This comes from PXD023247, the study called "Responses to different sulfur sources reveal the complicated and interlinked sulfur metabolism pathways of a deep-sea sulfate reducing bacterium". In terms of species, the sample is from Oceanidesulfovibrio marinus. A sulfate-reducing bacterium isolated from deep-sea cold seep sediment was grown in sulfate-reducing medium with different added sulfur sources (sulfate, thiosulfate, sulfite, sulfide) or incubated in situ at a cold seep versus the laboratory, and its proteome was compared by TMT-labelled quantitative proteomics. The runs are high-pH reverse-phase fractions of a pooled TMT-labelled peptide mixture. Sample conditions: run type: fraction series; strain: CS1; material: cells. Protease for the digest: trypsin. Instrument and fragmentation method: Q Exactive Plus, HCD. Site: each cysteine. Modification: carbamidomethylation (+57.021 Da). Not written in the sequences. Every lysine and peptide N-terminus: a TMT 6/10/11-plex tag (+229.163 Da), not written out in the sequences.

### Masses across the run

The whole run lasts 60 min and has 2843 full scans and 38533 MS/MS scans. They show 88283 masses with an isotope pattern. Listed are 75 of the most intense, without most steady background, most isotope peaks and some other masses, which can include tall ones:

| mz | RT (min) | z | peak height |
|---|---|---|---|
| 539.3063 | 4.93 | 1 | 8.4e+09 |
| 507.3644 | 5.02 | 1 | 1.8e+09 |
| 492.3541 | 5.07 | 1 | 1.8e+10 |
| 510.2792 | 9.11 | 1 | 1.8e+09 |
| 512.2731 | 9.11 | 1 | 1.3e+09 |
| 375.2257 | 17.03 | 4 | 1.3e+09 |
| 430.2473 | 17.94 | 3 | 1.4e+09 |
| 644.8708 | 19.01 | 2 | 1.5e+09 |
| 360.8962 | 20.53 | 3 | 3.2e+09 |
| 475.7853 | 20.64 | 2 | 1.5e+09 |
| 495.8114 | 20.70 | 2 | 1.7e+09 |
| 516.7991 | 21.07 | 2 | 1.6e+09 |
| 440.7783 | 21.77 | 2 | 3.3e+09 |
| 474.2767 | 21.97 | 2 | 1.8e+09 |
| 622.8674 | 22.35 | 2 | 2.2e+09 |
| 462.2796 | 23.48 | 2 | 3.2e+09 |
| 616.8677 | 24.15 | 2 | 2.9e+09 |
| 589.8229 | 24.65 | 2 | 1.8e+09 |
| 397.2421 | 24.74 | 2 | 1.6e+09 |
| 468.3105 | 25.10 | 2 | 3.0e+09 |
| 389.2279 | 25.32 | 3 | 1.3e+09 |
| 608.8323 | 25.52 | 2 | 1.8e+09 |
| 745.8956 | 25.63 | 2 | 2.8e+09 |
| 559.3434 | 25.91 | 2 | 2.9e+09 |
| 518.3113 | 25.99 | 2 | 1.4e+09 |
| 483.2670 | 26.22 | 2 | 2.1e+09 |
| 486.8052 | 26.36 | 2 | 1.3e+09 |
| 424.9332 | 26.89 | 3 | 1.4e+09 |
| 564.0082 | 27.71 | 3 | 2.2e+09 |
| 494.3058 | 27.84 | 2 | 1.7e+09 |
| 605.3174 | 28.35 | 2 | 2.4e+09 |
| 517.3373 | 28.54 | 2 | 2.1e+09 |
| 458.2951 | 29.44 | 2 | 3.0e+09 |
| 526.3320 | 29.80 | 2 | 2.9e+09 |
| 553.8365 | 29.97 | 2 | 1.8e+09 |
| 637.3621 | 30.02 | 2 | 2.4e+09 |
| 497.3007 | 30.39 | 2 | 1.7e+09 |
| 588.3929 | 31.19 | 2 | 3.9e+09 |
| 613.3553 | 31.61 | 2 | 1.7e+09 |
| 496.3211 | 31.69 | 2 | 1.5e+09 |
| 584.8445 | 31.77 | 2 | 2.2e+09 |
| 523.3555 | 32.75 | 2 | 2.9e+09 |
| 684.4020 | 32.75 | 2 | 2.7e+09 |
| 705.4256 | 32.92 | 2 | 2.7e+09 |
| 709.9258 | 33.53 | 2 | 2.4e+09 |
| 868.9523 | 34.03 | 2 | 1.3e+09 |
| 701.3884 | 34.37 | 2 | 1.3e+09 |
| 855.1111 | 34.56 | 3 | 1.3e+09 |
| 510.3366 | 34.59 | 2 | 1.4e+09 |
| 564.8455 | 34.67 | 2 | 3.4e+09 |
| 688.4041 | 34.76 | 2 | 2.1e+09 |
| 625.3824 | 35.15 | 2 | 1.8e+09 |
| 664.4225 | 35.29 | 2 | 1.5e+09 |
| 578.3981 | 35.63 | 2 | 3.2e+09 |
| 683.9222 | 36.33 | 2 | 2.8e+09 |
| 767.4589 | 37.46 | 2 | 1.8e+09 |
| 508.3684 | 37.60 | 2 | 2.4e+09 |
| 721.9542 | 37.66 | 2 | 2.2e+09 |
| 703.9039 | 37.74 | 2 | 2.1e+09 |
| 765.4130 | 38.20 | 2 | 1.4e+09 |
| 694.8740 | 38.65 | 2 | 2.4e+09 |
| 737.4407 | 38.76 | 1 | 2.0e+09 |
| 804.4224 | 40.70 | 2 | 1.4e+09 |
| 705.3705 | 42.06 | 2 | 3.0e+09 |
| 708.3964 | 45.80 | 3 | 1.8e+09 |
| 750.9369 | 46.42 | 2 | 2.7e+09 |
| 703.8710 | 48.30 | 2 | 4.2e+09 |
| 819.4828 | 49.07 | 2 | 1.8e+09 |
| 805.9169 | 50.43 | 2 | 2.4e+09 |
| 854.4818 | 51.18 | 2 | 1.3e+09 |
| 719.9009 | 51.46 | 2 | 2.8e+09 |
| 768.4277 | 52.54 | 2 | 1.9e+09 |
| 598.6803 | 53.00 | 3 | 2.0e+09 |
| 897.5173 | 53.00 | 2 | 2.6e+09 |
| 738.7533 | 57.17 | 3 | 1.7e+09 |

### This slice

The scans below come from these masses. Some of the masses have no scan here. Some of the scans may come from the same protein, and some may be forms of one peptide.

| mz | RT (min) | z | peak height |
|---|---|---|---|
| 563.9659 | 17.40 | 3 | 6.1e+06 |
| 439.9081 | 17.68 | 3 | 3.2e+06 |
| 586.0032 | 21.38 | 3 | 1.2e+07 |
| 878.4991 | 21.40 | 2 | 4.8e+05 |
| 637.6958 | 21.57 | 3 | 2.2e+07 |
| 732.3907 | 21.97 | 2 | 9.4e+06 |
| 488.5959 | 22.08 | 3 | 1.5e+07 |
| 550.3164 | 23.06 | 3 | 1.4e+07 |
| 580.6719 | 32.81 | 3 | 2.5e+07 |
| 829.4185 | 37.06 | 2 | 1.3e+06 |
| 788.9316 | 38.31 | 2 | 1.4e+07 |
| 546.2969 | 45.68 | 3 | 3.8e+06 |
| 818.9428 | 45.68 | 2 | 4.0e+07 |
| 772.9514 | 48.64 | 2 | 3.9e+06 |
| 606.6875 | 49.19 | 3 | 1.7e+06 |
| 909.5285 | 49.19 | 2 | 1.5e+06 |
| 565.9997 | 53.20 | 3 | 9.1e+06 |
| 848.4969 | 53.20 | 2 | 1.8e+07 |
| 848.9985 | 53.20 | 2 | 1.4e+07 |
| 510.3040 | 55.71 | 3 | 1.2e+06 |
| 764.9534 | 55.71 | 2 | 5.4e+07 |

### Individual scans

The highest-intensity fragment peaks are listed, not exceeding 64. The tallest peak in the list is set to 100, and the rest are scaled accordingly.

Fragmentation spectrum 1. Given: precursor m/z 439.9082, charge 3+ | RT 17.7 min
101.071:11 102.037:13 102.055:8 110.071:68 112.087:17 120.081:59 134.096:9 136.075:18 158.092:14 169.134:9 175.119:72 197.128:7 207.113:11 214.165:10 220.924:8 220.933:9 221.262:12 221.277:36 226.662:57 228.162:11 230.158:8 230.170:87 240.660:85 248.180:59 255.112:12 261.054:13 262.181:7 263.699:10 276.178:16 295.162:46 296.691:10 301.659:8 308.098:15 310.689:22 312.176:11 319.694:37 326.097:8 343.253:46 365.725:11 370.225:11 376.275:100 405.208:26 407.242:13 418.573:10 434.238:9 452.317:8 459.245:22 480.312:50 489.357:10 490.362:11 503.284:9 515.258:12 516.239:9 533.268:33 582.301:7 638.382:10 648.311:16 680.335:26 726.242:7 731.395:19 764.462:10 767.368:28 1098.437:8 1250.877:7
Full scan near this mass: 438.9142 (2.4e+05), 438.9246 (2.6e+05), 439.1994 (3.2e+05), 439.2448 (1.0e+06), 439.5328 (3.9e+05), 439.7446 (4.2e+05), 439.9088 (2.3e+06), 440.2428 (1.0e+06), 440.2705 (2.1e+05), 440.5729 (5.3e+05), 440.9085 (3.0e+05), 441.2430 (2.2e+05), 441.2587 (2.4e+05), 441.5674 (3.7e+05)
Peptide call: LHASFQTER
Assignment confidence: near certain
From: Flagellar motor switch protein FliM (fliM, A0A6P1ZF05)
Annotated peaks:
mz,ion
101.071,Q immonium
102.055,E immonium
110.071,H immonium
112.087,R-17 immonium
120.081,F immonium
158.092,y1-17
175.119,y1
230.170,cleaved tag
240.660,b2^2
276.178,b3^2
310.689,b4-18^2
319.694,b4^2
343.253,b1
405.208,y3
452.317,a2
480.312,b2
515.258,y4-18
516.239,y4-17
533.268,y4
638.382,b4
680.335,y5
767.368,y6

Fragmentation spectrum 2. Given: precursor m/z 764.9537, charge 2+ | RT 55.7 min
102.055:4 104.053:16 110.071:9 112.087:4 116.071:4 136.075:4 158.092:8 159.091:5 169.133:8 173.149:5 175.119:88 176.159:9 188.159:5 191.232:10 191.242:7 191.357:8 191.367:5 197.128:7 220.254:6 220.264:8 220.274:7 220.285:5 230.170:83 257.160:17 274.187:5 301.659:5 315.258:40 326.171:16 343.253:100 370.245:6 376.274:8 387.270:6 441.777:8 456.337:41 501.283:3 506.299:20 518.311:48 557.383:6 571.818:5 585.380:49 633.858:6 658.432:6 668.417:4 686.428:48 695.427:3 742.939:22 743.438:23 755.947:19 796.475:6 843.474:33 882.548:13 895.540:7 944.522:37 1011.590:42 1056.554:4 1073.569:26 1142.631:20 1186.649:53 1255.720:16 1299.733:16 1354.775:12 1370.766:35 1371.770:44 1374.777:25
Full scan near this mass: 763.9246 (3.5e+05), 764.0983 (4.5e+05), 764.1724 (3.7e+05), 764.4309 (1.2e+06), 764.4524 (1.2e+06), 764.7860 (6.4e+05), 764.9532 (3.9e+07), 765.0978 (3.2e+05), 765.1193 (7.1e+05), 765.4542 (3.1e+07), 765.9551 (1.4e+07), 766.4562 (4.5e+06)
Peptide call: LLETPVEMLVR
Assignment confidence: near certain
From: Flagellar motor switch protein FliM (fliM, A0A6P1ZF05)
Annotated peaks:
mz,ion
102.055,E immonium
104.053,M immonium
112.087,R-17 immonium
158.092,y1-17
169.133,internal PV-28
175.119,y1
197.128,internal PV
230.170,cleaved tag
257.160,y2-17
274.187,y2
315.258,a1
326.171,internal PVE
343.253,b1
370.245,y3-17
387.270,y3
456.337,b2
501.283,y4-17
518.311,y4
557.383,a3
585.380,b3
658.432,a4
668.417,b4-18
686.428,b4
755.947,p-18^2
843.474,y7
882.548,b6
944.522,y8
1011.590,b7
1073.569,y9
1142.631,b8
1186.649,y10
1255.720,b9
1354.775,b10

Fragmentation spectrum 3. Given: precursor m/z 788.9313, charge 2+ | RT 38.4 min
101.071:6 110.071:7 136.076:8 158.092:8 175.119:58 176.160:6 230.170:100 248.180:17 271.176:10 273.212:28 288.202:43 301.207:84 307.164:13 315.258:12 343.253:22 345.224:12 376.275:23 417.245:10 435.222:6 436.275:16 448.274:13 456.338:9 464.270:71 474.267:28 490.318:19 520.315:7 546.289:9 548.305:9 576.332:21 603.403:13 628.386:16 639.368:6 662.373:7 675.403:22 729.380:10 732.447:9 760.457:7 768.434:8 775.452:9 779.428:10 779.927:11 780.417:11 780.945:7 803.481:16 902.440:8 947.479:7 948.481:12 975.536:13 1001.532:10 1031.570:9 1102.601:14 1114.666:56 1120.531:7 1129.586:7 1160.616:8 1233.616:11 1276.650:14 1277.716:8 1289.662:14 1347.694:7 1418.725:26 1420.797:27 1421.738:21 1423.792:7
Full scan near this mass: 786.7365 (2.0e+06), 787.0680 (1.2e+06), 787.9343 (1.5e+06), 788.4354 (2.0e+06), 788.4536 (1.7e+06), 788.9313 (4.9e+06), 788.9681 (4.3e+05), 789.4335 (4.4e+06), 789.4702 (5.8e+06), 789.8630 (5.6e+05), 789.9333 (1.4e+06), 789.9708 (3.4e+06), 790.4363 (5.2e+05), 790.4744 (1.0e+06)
Peptide call: AFQVINEEELR
Assignment confidence: near certain
From: Flagellar motor switch protein FliM (fliM, A0A6P1ZF05)
Annotated peaks:
mz,ion
101.071,Q immonium
158.092,y1-17
175.119,y1
230.170,cleaved tag
271.176,y2-17
273.212,a1
288.202,y2
301.207,b1
417.245,y3
448.274,b2
546.289,y4
576.332,b3
675.403,b4
779.927,p-18^2
780.417,p-17^2
1001.532,y8
1031.570,b7
1129.586,y9
1160.616,b8
1276.650,y10
1289.662,b9

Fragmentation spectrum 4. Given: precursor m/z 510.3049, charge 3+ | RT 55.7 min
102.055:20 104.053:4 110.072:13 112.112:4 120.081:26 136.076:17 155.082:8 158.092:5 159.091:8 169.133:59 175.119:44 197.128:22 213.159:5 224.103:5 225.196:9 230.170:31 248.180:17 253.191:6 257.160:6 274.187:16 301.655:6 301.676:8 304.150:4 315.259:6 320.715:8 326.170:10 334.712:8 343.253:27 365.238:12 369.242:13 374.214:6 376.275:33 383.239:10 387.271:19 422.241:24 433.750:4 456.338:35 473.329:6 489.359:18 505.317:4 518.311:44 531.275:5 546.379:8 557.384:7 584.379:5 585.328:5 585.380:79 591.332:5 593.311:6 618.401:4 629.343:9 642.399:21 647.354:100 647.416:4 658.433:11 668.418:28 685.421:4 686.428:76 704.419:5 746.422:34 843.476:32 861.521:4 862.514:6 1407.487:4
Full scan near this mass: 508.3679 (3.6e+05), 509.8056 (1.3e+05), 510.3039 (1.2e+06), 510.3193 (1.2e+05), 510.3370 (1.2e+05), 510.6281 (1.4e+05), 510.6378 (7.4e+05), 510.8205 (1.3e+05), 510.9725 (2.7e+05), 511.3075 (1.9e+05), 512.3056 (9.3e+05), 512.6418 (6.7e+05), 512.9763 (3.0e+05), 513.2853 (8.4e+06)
Same neutral mass as scan 2, at another charge and at about the same time. Shared peaks include scan 2's b2, b3, b4, y1, y2, y3, y4 and y7.
Peptide call: LLETPVEMLVR
Assignment confidence: near certain
From: Flagellar motor switch protein FliM (fliM, A0A6P1ZF05)
Annotated peaks:
mz,ion
102.055,E immonium
104.053,M immonium
158.092,y1-17
169.133,internal PV-28
175.119,y1
197.128,internal PV
213.159,internal LV
230.170,cleaved tag
257.160,y2-17
274.187,y2
315.259,a1
326.170,internal PVE
343.253,b1
387.271,y3
422.241,y7^2
456.338,b2
518.311,y4
557.384,a3
585.380,b3
629.343,y5-18
647.354,y5
658.433,a4
668.418,b4-18
686.428,b4
746.422,y6
843.476,y7

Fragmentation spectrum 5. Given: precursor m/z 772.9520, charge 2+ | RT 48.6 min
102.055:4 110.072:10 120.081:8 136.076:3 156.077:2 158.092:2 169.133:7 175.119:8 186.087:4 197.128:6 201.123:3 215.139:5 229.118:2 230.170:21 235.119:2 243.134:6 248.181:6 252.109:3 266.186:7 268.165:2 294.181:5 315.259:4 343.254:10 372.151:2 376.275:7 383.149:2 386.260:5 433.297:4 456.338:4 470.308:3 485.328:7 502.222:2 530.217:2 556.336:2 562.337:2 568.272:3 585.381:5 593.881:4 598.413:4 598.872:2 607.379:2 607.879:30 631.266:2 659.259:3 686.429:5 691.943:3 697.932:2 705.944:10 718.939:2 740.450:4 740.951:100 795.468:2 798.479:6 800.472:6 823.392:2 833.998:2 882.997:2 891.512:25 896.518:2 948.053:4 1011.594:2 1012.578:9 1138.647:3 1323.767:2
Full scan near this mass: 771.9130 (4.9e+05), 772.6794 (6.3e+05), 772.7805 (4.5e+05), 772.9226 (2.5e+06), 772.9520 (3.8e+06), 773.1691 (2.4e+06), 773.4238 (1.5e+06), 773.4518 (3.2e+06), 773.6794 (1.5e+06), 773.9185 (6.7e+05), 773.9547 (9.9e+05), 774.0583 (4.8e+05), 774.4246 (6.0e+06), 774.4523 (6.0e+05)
Compared with scan 4, the neutral mass is about 16.00 Da heavier. Recurring here: scan 4's b1, b2, b3, b4 and y1.
Peptide call: LLETPVEM[Oxidation]LVR
Assignment confidence: very likely
From: Flagellar motor switch protein FliM (fliM, A0A6P1ZF05)
Annotated peaks:
mz,ion
102.055,E immonium
158.092,y1-17
175.119,y1
230.170,cleaved tag
315.259,a1
343.254,b1
456.338,b2
470.308,y4-64
585.381,b3
686.429,b4
740.951,p-64^2
795.468,y7-64
896.518,y8-64
1011.594,b7
1138.647,y10-64

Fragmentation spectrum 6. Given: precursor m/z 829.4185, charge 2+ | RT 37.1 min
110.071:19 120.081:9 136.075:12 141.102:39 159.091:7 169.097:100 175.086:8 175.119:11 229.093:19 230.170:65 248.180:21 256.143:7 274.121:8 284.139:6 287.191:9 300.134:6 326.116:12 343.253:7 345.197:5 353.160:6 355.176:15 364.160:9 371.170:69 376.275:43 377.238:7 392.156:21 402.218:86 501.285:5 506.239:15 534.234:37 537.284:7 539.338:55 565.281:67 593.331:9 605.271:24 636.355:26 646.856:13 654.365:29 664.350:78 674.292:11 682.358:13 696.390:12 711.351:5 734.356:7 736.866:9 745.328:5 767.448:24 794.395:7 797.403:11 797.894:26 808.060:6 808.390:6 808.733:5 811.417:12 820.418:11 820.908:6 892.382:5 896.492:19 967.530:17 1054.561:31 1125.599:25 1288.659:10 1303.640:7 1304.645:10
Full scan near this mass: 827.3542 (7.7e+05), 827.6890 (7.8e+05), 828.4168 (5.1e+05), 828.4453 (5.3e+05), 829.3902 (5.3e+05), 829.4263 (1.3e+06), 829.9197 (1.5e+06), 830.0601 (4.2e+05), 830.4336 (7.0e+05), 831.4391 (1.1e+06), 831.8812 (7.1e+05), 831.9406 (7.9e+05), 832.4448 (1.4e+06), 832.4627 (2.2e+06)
Peptide call: no confident match

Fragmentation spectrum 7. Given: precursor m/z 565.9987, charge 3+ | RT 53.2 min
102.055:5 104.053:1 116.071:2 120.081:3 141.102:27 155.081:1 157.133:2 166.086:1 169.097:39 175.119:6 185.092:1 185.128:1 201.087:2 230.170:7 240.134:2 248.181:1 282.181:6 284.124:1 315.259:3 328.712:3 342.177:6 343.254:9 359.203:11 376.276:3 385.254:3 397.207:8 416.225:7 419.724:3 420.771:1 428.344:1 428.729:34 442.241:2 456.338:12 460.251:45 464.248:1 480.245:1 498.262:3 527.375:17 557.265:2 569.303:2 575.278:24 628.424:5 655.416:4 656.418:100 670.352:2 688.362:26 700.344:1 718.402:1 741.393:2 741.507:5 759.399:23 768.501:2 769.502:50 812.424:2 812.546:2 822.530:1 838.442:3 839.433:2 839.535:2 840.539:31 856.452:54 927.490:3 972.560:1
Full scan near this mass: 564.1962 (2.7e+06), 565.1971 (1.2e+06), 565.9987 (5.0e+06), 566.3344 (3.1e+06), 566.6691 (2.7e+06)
Peptide call: LLAELAPALDTPSR
Assignment confidence: near certain
From: Purine nucleoside phosphorylase (E8L03_05475, A0ABX6NCV3)
Annotated peaks:
mz,ion
102.055,E immonium
141.102,internal AP-28
157.133,internal LA-28
169.097,internal AP
175.119,y1
185.092,internal PS
185.128,internal LA
201.087,internal AE
230.170,cleaved tag
240.134,internal APA
282.181,internal LAP
315.259,a1
342.177,y3-17
343.254,b1
359.203,y3
397.207,internal PALD
419.724,y8-18^2
428.344,a2
428.729,y8^2
442.241,y4-18
456.338,b2
460.251,y4
464.248,y9^2
527.375,b3
557.265,y5-18
575.278,y5
628.424,a4
656.418,b4
670.352,y6-18
688.362,y6
741.393,y7-18
741.507,a5
759.399,y7
769.502,b5
812.546,a6
822.530,b6-18
838.442,y8-18
839.433,y8-17
840.539,b6
856.452,y8
927.490,y9

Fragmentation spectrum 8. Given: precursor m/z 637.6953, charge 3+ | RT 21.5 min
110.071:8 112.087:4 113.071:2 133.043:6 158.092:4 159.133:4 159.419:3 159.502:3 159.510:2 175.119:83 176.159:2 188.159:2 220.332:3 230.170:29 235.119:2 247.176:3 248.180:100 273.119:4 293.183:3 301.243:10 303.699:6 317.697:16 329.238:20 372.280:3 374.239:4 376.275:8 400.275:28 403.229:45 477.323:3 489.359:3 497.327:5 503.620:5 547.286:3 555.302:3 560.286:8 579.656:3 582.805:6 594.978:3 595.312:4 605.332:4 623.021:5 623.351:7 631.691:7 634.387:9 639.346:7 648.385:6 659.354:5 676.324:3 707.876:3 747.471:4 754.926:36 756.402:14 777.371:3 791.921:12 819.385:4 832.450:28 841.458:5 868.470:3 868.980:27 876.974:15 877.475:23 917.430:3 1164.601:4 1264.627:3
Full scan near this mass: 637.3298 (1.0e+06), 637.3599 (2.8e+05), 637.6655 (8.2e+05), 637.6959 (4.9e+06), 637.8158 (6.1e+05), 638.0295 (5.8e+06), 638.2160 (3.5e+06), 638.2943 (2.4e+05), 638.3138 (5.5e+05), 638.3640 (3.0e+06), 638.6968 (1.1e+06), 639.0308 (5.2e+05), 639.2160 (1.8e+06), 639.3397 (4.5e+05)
Peptide call: no peptide assigned

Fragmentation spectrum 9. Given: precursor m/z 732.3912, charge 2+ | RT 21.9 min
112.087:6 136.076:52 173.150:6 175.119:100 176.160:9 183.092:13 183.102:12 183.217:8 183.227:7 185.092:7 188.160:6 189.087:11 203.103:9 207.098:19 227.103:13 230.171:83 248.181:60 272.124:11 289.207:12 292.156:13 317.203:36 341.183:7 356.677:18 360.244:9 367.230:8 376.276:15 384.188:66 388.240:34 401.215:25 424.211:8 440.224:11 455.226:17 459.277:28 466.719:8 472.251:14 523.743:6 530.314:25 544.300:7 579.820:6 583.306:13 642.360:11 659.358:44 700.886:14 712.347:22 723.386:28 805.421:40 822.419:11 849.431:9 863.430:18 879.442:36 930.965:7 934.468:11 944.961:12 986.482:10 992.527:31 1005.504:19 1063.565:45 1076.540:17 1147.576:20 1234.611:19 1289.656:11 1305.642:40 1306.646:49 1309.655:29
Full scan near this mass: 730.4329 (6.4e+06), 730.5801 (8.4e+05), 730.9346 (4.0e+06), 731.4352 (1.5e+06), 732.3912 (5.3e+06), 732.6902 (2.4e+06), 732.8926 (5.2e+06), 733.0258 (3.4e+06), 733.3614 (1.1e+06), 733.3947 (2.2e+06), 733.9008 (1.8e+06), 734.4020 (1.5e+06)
Peptide call: SAAAEYGIAPER
Assignment confidence: near certain
From: Glycosyltransferase family 4 protein (E8L03_01205, A0ABX6NAK5)
Annotated peaks:
mz,ion
112.087,R-17 immonium
136.076,Y immonium
175.119,y1
227.103,internal PE
230.171,cleaved tag
272.124,internal AAE
289.207,a1
317.203,b1
360.244,a2
384.188,y3-17
388.240,b2
401.215,y3
455.226,y4-17
459.277,b3
472.251,y4
530.314,b4
642.360,y6
659.358,b5
723.386,p-18^2
805.421,y7
822.419,b6
879.442,b7
934.468,y8
992.527,b8
1005.504,y9
1063.565,b9
1076.540,y10
1147.576,y11
1289.656,b11

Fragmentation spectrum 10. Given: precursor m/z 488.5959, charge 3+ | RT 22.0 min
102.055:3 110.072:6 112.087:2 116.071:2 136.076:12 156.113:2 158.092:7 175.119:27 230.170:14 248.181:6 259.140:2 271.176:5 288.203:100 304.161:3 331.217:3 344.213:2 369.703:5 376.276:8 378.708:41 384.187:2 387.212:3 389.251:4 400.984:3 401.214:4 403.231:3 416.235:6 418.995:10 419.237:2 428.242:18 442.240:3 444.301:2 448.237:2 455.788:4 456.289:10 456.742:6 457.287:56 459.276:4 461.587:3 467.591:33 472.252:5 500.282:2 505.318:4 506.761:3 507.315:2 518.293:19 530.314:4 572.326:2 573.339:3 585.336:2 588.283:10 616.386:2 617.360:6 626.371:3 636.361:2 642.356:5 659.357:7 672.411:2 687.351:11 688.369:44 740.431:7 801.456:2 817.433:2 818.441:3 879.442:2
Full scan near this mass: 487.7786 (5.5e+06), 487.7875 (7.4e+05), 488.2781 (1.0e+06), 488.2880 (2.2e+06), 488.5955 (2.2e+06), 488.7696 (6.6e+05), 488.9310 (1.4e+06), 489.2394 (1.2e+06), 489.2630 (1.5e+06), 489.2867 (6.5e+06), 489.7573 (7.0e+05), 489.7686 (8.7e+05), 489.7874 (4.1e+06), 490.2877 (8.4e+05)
The same neutral mass as scan 9, in a different charge state and at about the same time. Shared peaks include scan 9's b3, b4, b5, b7, y1, y3, y4 and y6.
Peptide call: SAAAEYGIAPER
Assignment confidence: very likely
From: Glycosyltransferase family 4 protein (E8L03_01205, A0ABX6NAK5)
Annotated peaks:
mz,ion
102.055,E immonium
112.087,R-17 immonium
136.076,Y immonium
158.092,y1-17
175.119,y1
230.170,cleaved tag
304.161,y2
384.187,y3-17
401.214,y3
459.276,b3
472.252,y4
530.314,b4
585.336,y5
642.356,y6
659.357,b5
879.442,b7

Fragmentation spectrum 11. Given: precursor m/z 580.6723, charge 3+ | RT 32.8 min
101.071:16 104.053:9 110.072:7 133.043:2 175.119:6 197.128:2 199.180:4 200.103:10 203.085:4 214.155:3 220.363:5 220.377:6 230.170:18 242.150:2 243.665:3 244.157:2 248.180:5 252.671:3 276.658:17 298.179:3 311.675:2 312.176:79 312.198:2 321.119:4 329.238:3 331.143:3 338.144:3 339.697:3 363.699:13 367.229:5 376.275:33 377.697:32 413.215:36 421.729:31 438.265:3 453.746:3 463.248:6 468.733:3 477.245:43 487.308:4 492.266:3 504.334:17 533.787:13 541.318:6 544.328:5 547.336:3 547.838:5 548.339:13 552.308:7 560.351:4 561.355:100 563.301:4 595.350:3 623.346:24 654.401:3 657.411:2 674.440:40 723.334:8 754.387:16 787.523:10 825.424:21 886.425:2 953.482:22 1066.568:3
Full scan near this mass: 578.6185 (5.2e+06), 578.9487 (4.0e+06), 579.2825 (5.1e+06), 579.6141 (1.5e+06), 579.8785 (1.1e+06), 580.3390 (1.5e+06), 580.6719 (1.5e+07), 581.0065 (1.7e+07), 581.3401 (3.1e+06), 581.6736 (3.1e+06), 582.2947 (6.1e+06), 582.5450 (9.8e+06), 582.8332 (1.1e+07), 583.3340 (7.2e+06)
Peptide call: HANAMAQLLGQK
Assignment confidence: near certain
From: Threonine aldolase (DQK91_20705, A0A6P1ZE43)
Annotated peaks:
mz,ion
101.071,Q immonium
104.053,M immonium
110.072,H immonium
200.103,internal AQ
203.085,internal AM
214.155,internal QL-28
230.170,cleaved tag
242.150,internal QL
244.157,y2-17^2
252.671,y2^2
276.658,b3^2
312.176,b4^2
331.143,internal MAQ
367.229,b1
376.275,y1
377.697,b5^2
413.215,b6^2
438.265,b2
468.733,b7-17^2
477.245,b7^2
487.308,y2-17
504.334,y2
533.787,b8^2
544.328,y3-17
552.308,b3
561.355,y3
595.350,a4
623.346,b4
657.411,y4-17
674.440,y4
754.387,b5
787.523,y5
825.424,b6
953.482,b7
1066.568,b8

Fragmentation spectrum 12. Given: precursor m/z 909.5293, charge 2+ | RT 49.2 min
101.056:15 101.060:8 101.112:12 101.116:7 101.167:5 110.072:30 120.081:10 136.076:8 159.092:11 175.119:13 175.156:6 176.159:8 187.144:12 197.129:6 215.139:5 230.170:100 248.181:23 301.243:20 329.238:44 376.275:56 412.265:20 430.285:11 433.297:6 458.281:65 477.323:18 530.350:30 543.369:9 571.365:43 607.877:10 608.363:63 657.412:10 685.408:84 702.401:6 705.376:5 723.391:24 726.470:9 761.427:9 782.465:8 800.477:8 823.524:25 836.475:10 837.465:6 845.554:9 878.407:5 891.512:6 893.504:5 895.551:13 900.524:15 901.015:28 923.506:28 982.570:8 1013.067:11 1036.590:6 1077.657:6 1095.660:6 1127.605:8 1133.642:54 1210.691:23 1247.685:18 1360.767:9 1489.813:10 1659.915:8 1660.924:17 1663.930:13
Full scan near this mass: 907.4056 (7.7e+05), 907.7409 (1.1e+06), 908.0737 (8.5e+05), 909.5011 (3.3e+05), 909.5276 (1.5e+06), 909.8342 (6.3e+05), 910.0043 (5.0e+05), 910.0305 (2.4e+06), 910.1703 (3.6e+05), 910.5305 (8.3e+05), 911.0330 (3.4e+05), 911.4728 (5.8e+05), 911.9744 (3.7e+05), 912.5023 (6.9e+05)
Peptide call: VELNPISIDMTK
Assignment confidence: near certain
From: Flagellar motor switch protein FliM (fliM, A0A6P1ZF05)
Annotated peaks:
mz,ion
230.170,cleaved tag
301.243,a1
329.238,b1
376.275,y1
430.285,a2
458.281,b2
477.323,y2
543.369,a3
571.365,b3
608.363,y3
657.412,a4
685.408,b4
705.376,y4-18
723.391,y4
782.465,b5
836.475,y5
895.551,b6
900.524,p-18^2
901.015,p-17^2
923.506,y6
982.570,b7
1036.590,y7
1077.657,b8-18
1095.660,b8
1133.642,y8
1210.691,b9
1247.685,y9
1360.767,y10
1489.813,y11

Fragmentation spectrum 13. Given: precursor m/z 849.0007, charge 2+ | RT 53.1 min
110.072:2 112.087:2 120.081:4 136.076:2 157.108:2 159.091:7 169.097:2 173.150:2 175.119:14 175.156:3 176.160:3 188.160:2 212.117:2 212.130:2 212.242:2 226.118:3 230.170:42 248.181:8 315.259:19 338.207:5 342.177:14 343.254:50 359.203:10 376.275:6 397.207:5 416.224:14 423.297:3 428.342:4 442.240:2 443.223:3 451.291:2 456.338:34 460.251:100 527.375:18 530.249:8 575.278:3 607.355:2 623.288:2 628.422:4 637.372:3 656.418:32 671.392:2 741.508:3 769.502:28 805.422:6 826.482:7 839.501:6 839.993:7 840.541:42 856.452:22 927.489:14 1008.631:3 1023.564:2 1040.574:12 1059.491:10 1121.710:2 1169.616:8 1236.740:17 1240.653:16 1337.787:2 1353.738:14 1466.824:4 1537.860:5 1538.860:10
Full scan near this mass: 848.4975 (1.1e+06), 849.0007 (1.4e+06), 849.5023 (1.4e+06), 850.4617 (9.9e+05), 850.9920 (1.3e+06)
Peptide call: LLAELAPALDTPSR as its M+1 isotope
Assignment confidence: near certain
From: Purine nucleoside phosphorylase (E8L03_05475, A0ABX6NCV3)
Annotated peaks:
mz,ion
112.087,R-17 immonium
157.108,y1-18
169.097,internal AP
175.119,y1
230.170,cleaved tag
315.259,a1
342.177,y3-17
343.254,b1
359.203,y3
397.207,internal PALD
428.342,a2
442.240,y4-18
443.223,y4-17
456.338,b2
460.251,y4
527.375,b3
575.278,y5
628.422,a4
656.418,b4
741.508,a5
769.502,b5
840.541,b6
856.452,y8
927.489,y9
1008.631,b8
1040.574,y10
1121.710,b9
1169.616,y11
1236.740,b10
1240.653,y12
1337.787,b11
1353.738,y13

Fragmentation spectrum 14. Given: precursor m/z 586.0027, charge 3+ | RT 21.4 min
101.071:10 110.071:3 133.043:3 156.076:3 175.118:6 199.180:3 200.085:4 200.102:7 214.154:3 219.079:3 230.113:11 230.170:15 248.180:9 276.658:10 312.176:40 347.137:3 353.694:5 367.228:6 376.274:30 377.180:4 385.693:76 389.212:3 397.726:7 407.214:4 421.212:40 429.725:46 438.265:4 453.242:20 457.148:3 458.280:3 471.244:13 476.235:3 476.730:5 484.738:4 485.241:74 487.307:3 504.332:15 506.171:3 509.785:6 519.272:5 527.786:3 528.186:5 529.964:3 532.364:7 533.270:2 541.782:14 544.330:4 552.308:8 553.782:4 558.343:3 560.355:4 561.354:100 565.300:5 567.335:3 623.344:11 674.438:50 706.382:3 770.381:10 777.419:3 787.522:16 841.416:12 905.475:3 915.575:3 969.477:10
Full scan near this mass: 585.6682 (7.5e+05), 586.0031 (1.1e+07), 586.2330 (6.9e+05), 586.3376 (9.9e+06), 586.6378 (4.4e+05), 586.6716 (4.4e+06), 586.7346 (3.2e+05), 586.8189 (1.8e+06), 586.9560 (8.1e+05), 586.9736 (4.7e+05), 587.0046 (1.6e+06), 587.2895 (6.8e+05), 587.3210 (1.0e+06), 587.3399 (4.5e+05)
Relative to scan 11, this peptide measures about 15.99 Da heavier. Shared peaks include scan 11's b3^2, b4, b4^2, y1, y2, y3, y4 and y5. Moved by the same mass, divided by the ion's charge: scan 11's b5 to 770.381, b5^2 to 385.693, b6 to 841.416, b6^2 to 421.212, b7 to 969.477.
Peptide call: HANAM[Oxidation]AQLLGQK
Assignment confidence: near certain
From: Threonine aldolase (DQK91_20705, A0A6P1ZE43)
Annotated peaks:
mz,ion
101.071,Q immonium
110.071,H immonium
200.102,internal AQ
219.079,internal AM[Oxidation]
230.170,cleaved tag
276.658,b3^2
312.176,b4^2
347.137,internal M[Oxidation]AQ
367.228,b1
376.274,y1
377.180,b5-17^2
385.693,b5^2
421.212,b6^2
438.265,b2
476.235,b7-18^2
476.730,b7-17^2
485.241,b7^2
487.307,y2-17
504.332,y2
533.270,b8-17^2
541.782,b8^2
544.330,y3-17
552.308,b3
561.354,y3
567.335,y8^2
623.344,b4
674.438,y4
706.382,b5-64
770.381,b5
777.419,b6-64
787.522,y5
841.416,b6
905.475,b7-64
915.575,y6
969.477,b7

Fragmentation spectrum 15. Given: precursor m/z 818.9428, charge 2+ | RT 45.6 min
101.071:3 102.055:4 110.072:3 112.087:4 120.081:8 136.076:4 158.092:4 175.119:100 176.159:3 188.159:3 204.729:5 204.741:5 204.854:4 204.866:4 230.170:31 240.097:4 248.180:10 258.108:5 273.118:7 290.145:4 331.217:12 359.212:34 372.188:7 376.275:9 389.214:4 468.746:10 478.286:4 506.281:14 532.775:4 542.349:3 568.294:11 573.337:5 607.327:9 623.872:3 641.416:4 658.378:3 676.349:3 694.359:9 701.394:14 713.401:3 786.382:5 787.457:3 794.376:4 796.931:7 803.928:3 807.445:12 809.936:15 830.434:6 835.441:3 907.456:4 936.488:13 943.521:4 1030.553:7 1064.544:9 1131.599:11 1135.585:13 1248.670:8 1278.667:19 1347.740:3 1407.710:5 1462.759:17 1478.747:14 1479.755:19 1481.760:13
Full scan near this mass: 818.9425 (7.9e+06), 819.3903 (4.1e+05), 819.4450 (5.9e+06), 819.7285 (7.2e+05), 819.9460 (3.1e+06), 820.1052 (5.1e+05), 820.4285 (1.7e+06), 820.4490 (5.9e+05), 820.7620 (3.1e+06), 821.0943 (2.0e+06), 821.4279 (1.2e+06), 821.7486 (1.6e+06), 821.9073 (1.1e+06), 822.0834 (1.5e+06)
Peptide call: EFTSIEQAIVDR
Assignment confidence: near certain
From: Flagellar motor switch protein FliM (fliM, A0A6P1ZF05)
Annotated peaks:
mz,ion
101.071,Q immonium
102.055,E immonium
112.087,R-17 immonium
120.081,F immonium
158.092,y1-17
175.119,y1
230.170,cleaved tag
240.097,internal EQ-18
258.108,internal EQ
273.118,y2-17
290.145,y2
331.217,a1
359.212,b1
372.188,y3-17
389.214,y3
478.286,a2
506.281,b2
573.337,y5
607.327,b3
676.349,b4-18
694.359,b4
701.394,y6
807.445,b5
809.936,p-18^2
830.434,y7
936.488,b6
943.521,y8
1030.553,y9
1064.544,b7
1131.599,y10
1135.585,b8
1248.670,b9
1278.667,y11
1347.740,b10
1462.759,b11

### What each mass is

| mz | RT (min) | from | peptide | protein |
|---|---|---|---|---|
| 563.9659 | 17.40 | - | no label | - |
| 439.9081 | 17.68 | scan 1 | LHASFQTER | fliM |
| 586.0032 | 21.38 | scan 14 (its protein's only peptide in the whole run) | HANAM[Oxidation]AQLLGQK | Threonine aldolase (A0A6P1ZE43) (rests on one peptide) |
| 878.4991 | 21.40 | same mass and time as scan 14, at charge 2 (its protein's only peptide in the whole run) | HANAM[Oxidation]AQLLGQK | Threonine aldolase (A0A6P1ZE43) (rests on one peptide) |
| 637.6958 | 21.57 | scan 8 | no label | - |
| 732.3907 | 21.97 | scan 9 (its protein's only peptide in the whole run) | SAAAEYGIAPER | Glycosyltransferase family 4 protein (A0ABX6NAK5) (rests on one peptide) |
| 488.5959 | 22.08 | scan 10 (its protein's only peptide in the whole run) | SAAAEYGIAPER | Glycosyltransferase family 4 protein (A0ABX6NAK5) (rests on one peptide) |
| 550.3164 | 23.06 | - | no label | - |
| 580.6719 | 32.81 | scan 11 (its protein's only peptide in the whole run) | HANAMAQLLGQK | Threonine aldolase (A0A6P1ZE43) (rests on one peptide) |
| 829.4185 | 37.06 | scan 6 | no label | - |
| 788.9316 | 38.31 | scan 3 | AFQVINEEELR | fliM |
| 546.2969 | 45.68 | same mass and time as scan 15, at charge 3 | EFTSIEQAIVDR | fliM |
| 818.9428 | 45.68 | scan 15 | EFTSIEQAIVDR | fliM |
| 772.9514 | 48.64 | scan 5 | LLETPVEM[Oxidation]LVR | fliM |
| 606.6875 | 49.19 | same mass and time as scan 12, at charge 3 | VELNPISIDMTK | fliM |
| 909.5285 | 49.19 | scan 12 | VELNPISIDMTK | fliM |
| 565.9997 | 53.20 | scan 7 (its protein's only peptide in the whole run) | LLAELAPALDTPSR | Purine nucleoside phosphorylase (A0ABX6NCV3) (rests on one peptide) |
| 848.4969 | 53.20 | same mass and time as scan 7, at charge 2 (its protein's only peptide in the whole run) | LLAELAPALDTPSR | Purine nucleoside phosphorylase (A0ABX6NCV3) (rests on one peptide) |
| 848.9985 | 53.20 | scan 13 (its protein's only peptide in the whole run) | LLAELAPALDTPSR as its M+1 isotope | Purine nucleoside phosphorylase (A0ABX6NCV3) (rests on one peptide) |
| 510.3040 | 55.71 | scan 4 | LLETPVEMLVR | fliM |
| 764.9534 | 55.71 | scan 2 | LLETPVEMLVR | fliM |

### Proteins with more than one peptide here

- Scans 1, 2, 3, 4, 5, 12 and 15: 5 peptides of Flagellar motor switch protein FliM (fliM, A0A6P1ZF05). These scans cover residues 77-88, 144-155, 229-237, 252-262 and 314-324 of its 326 residues.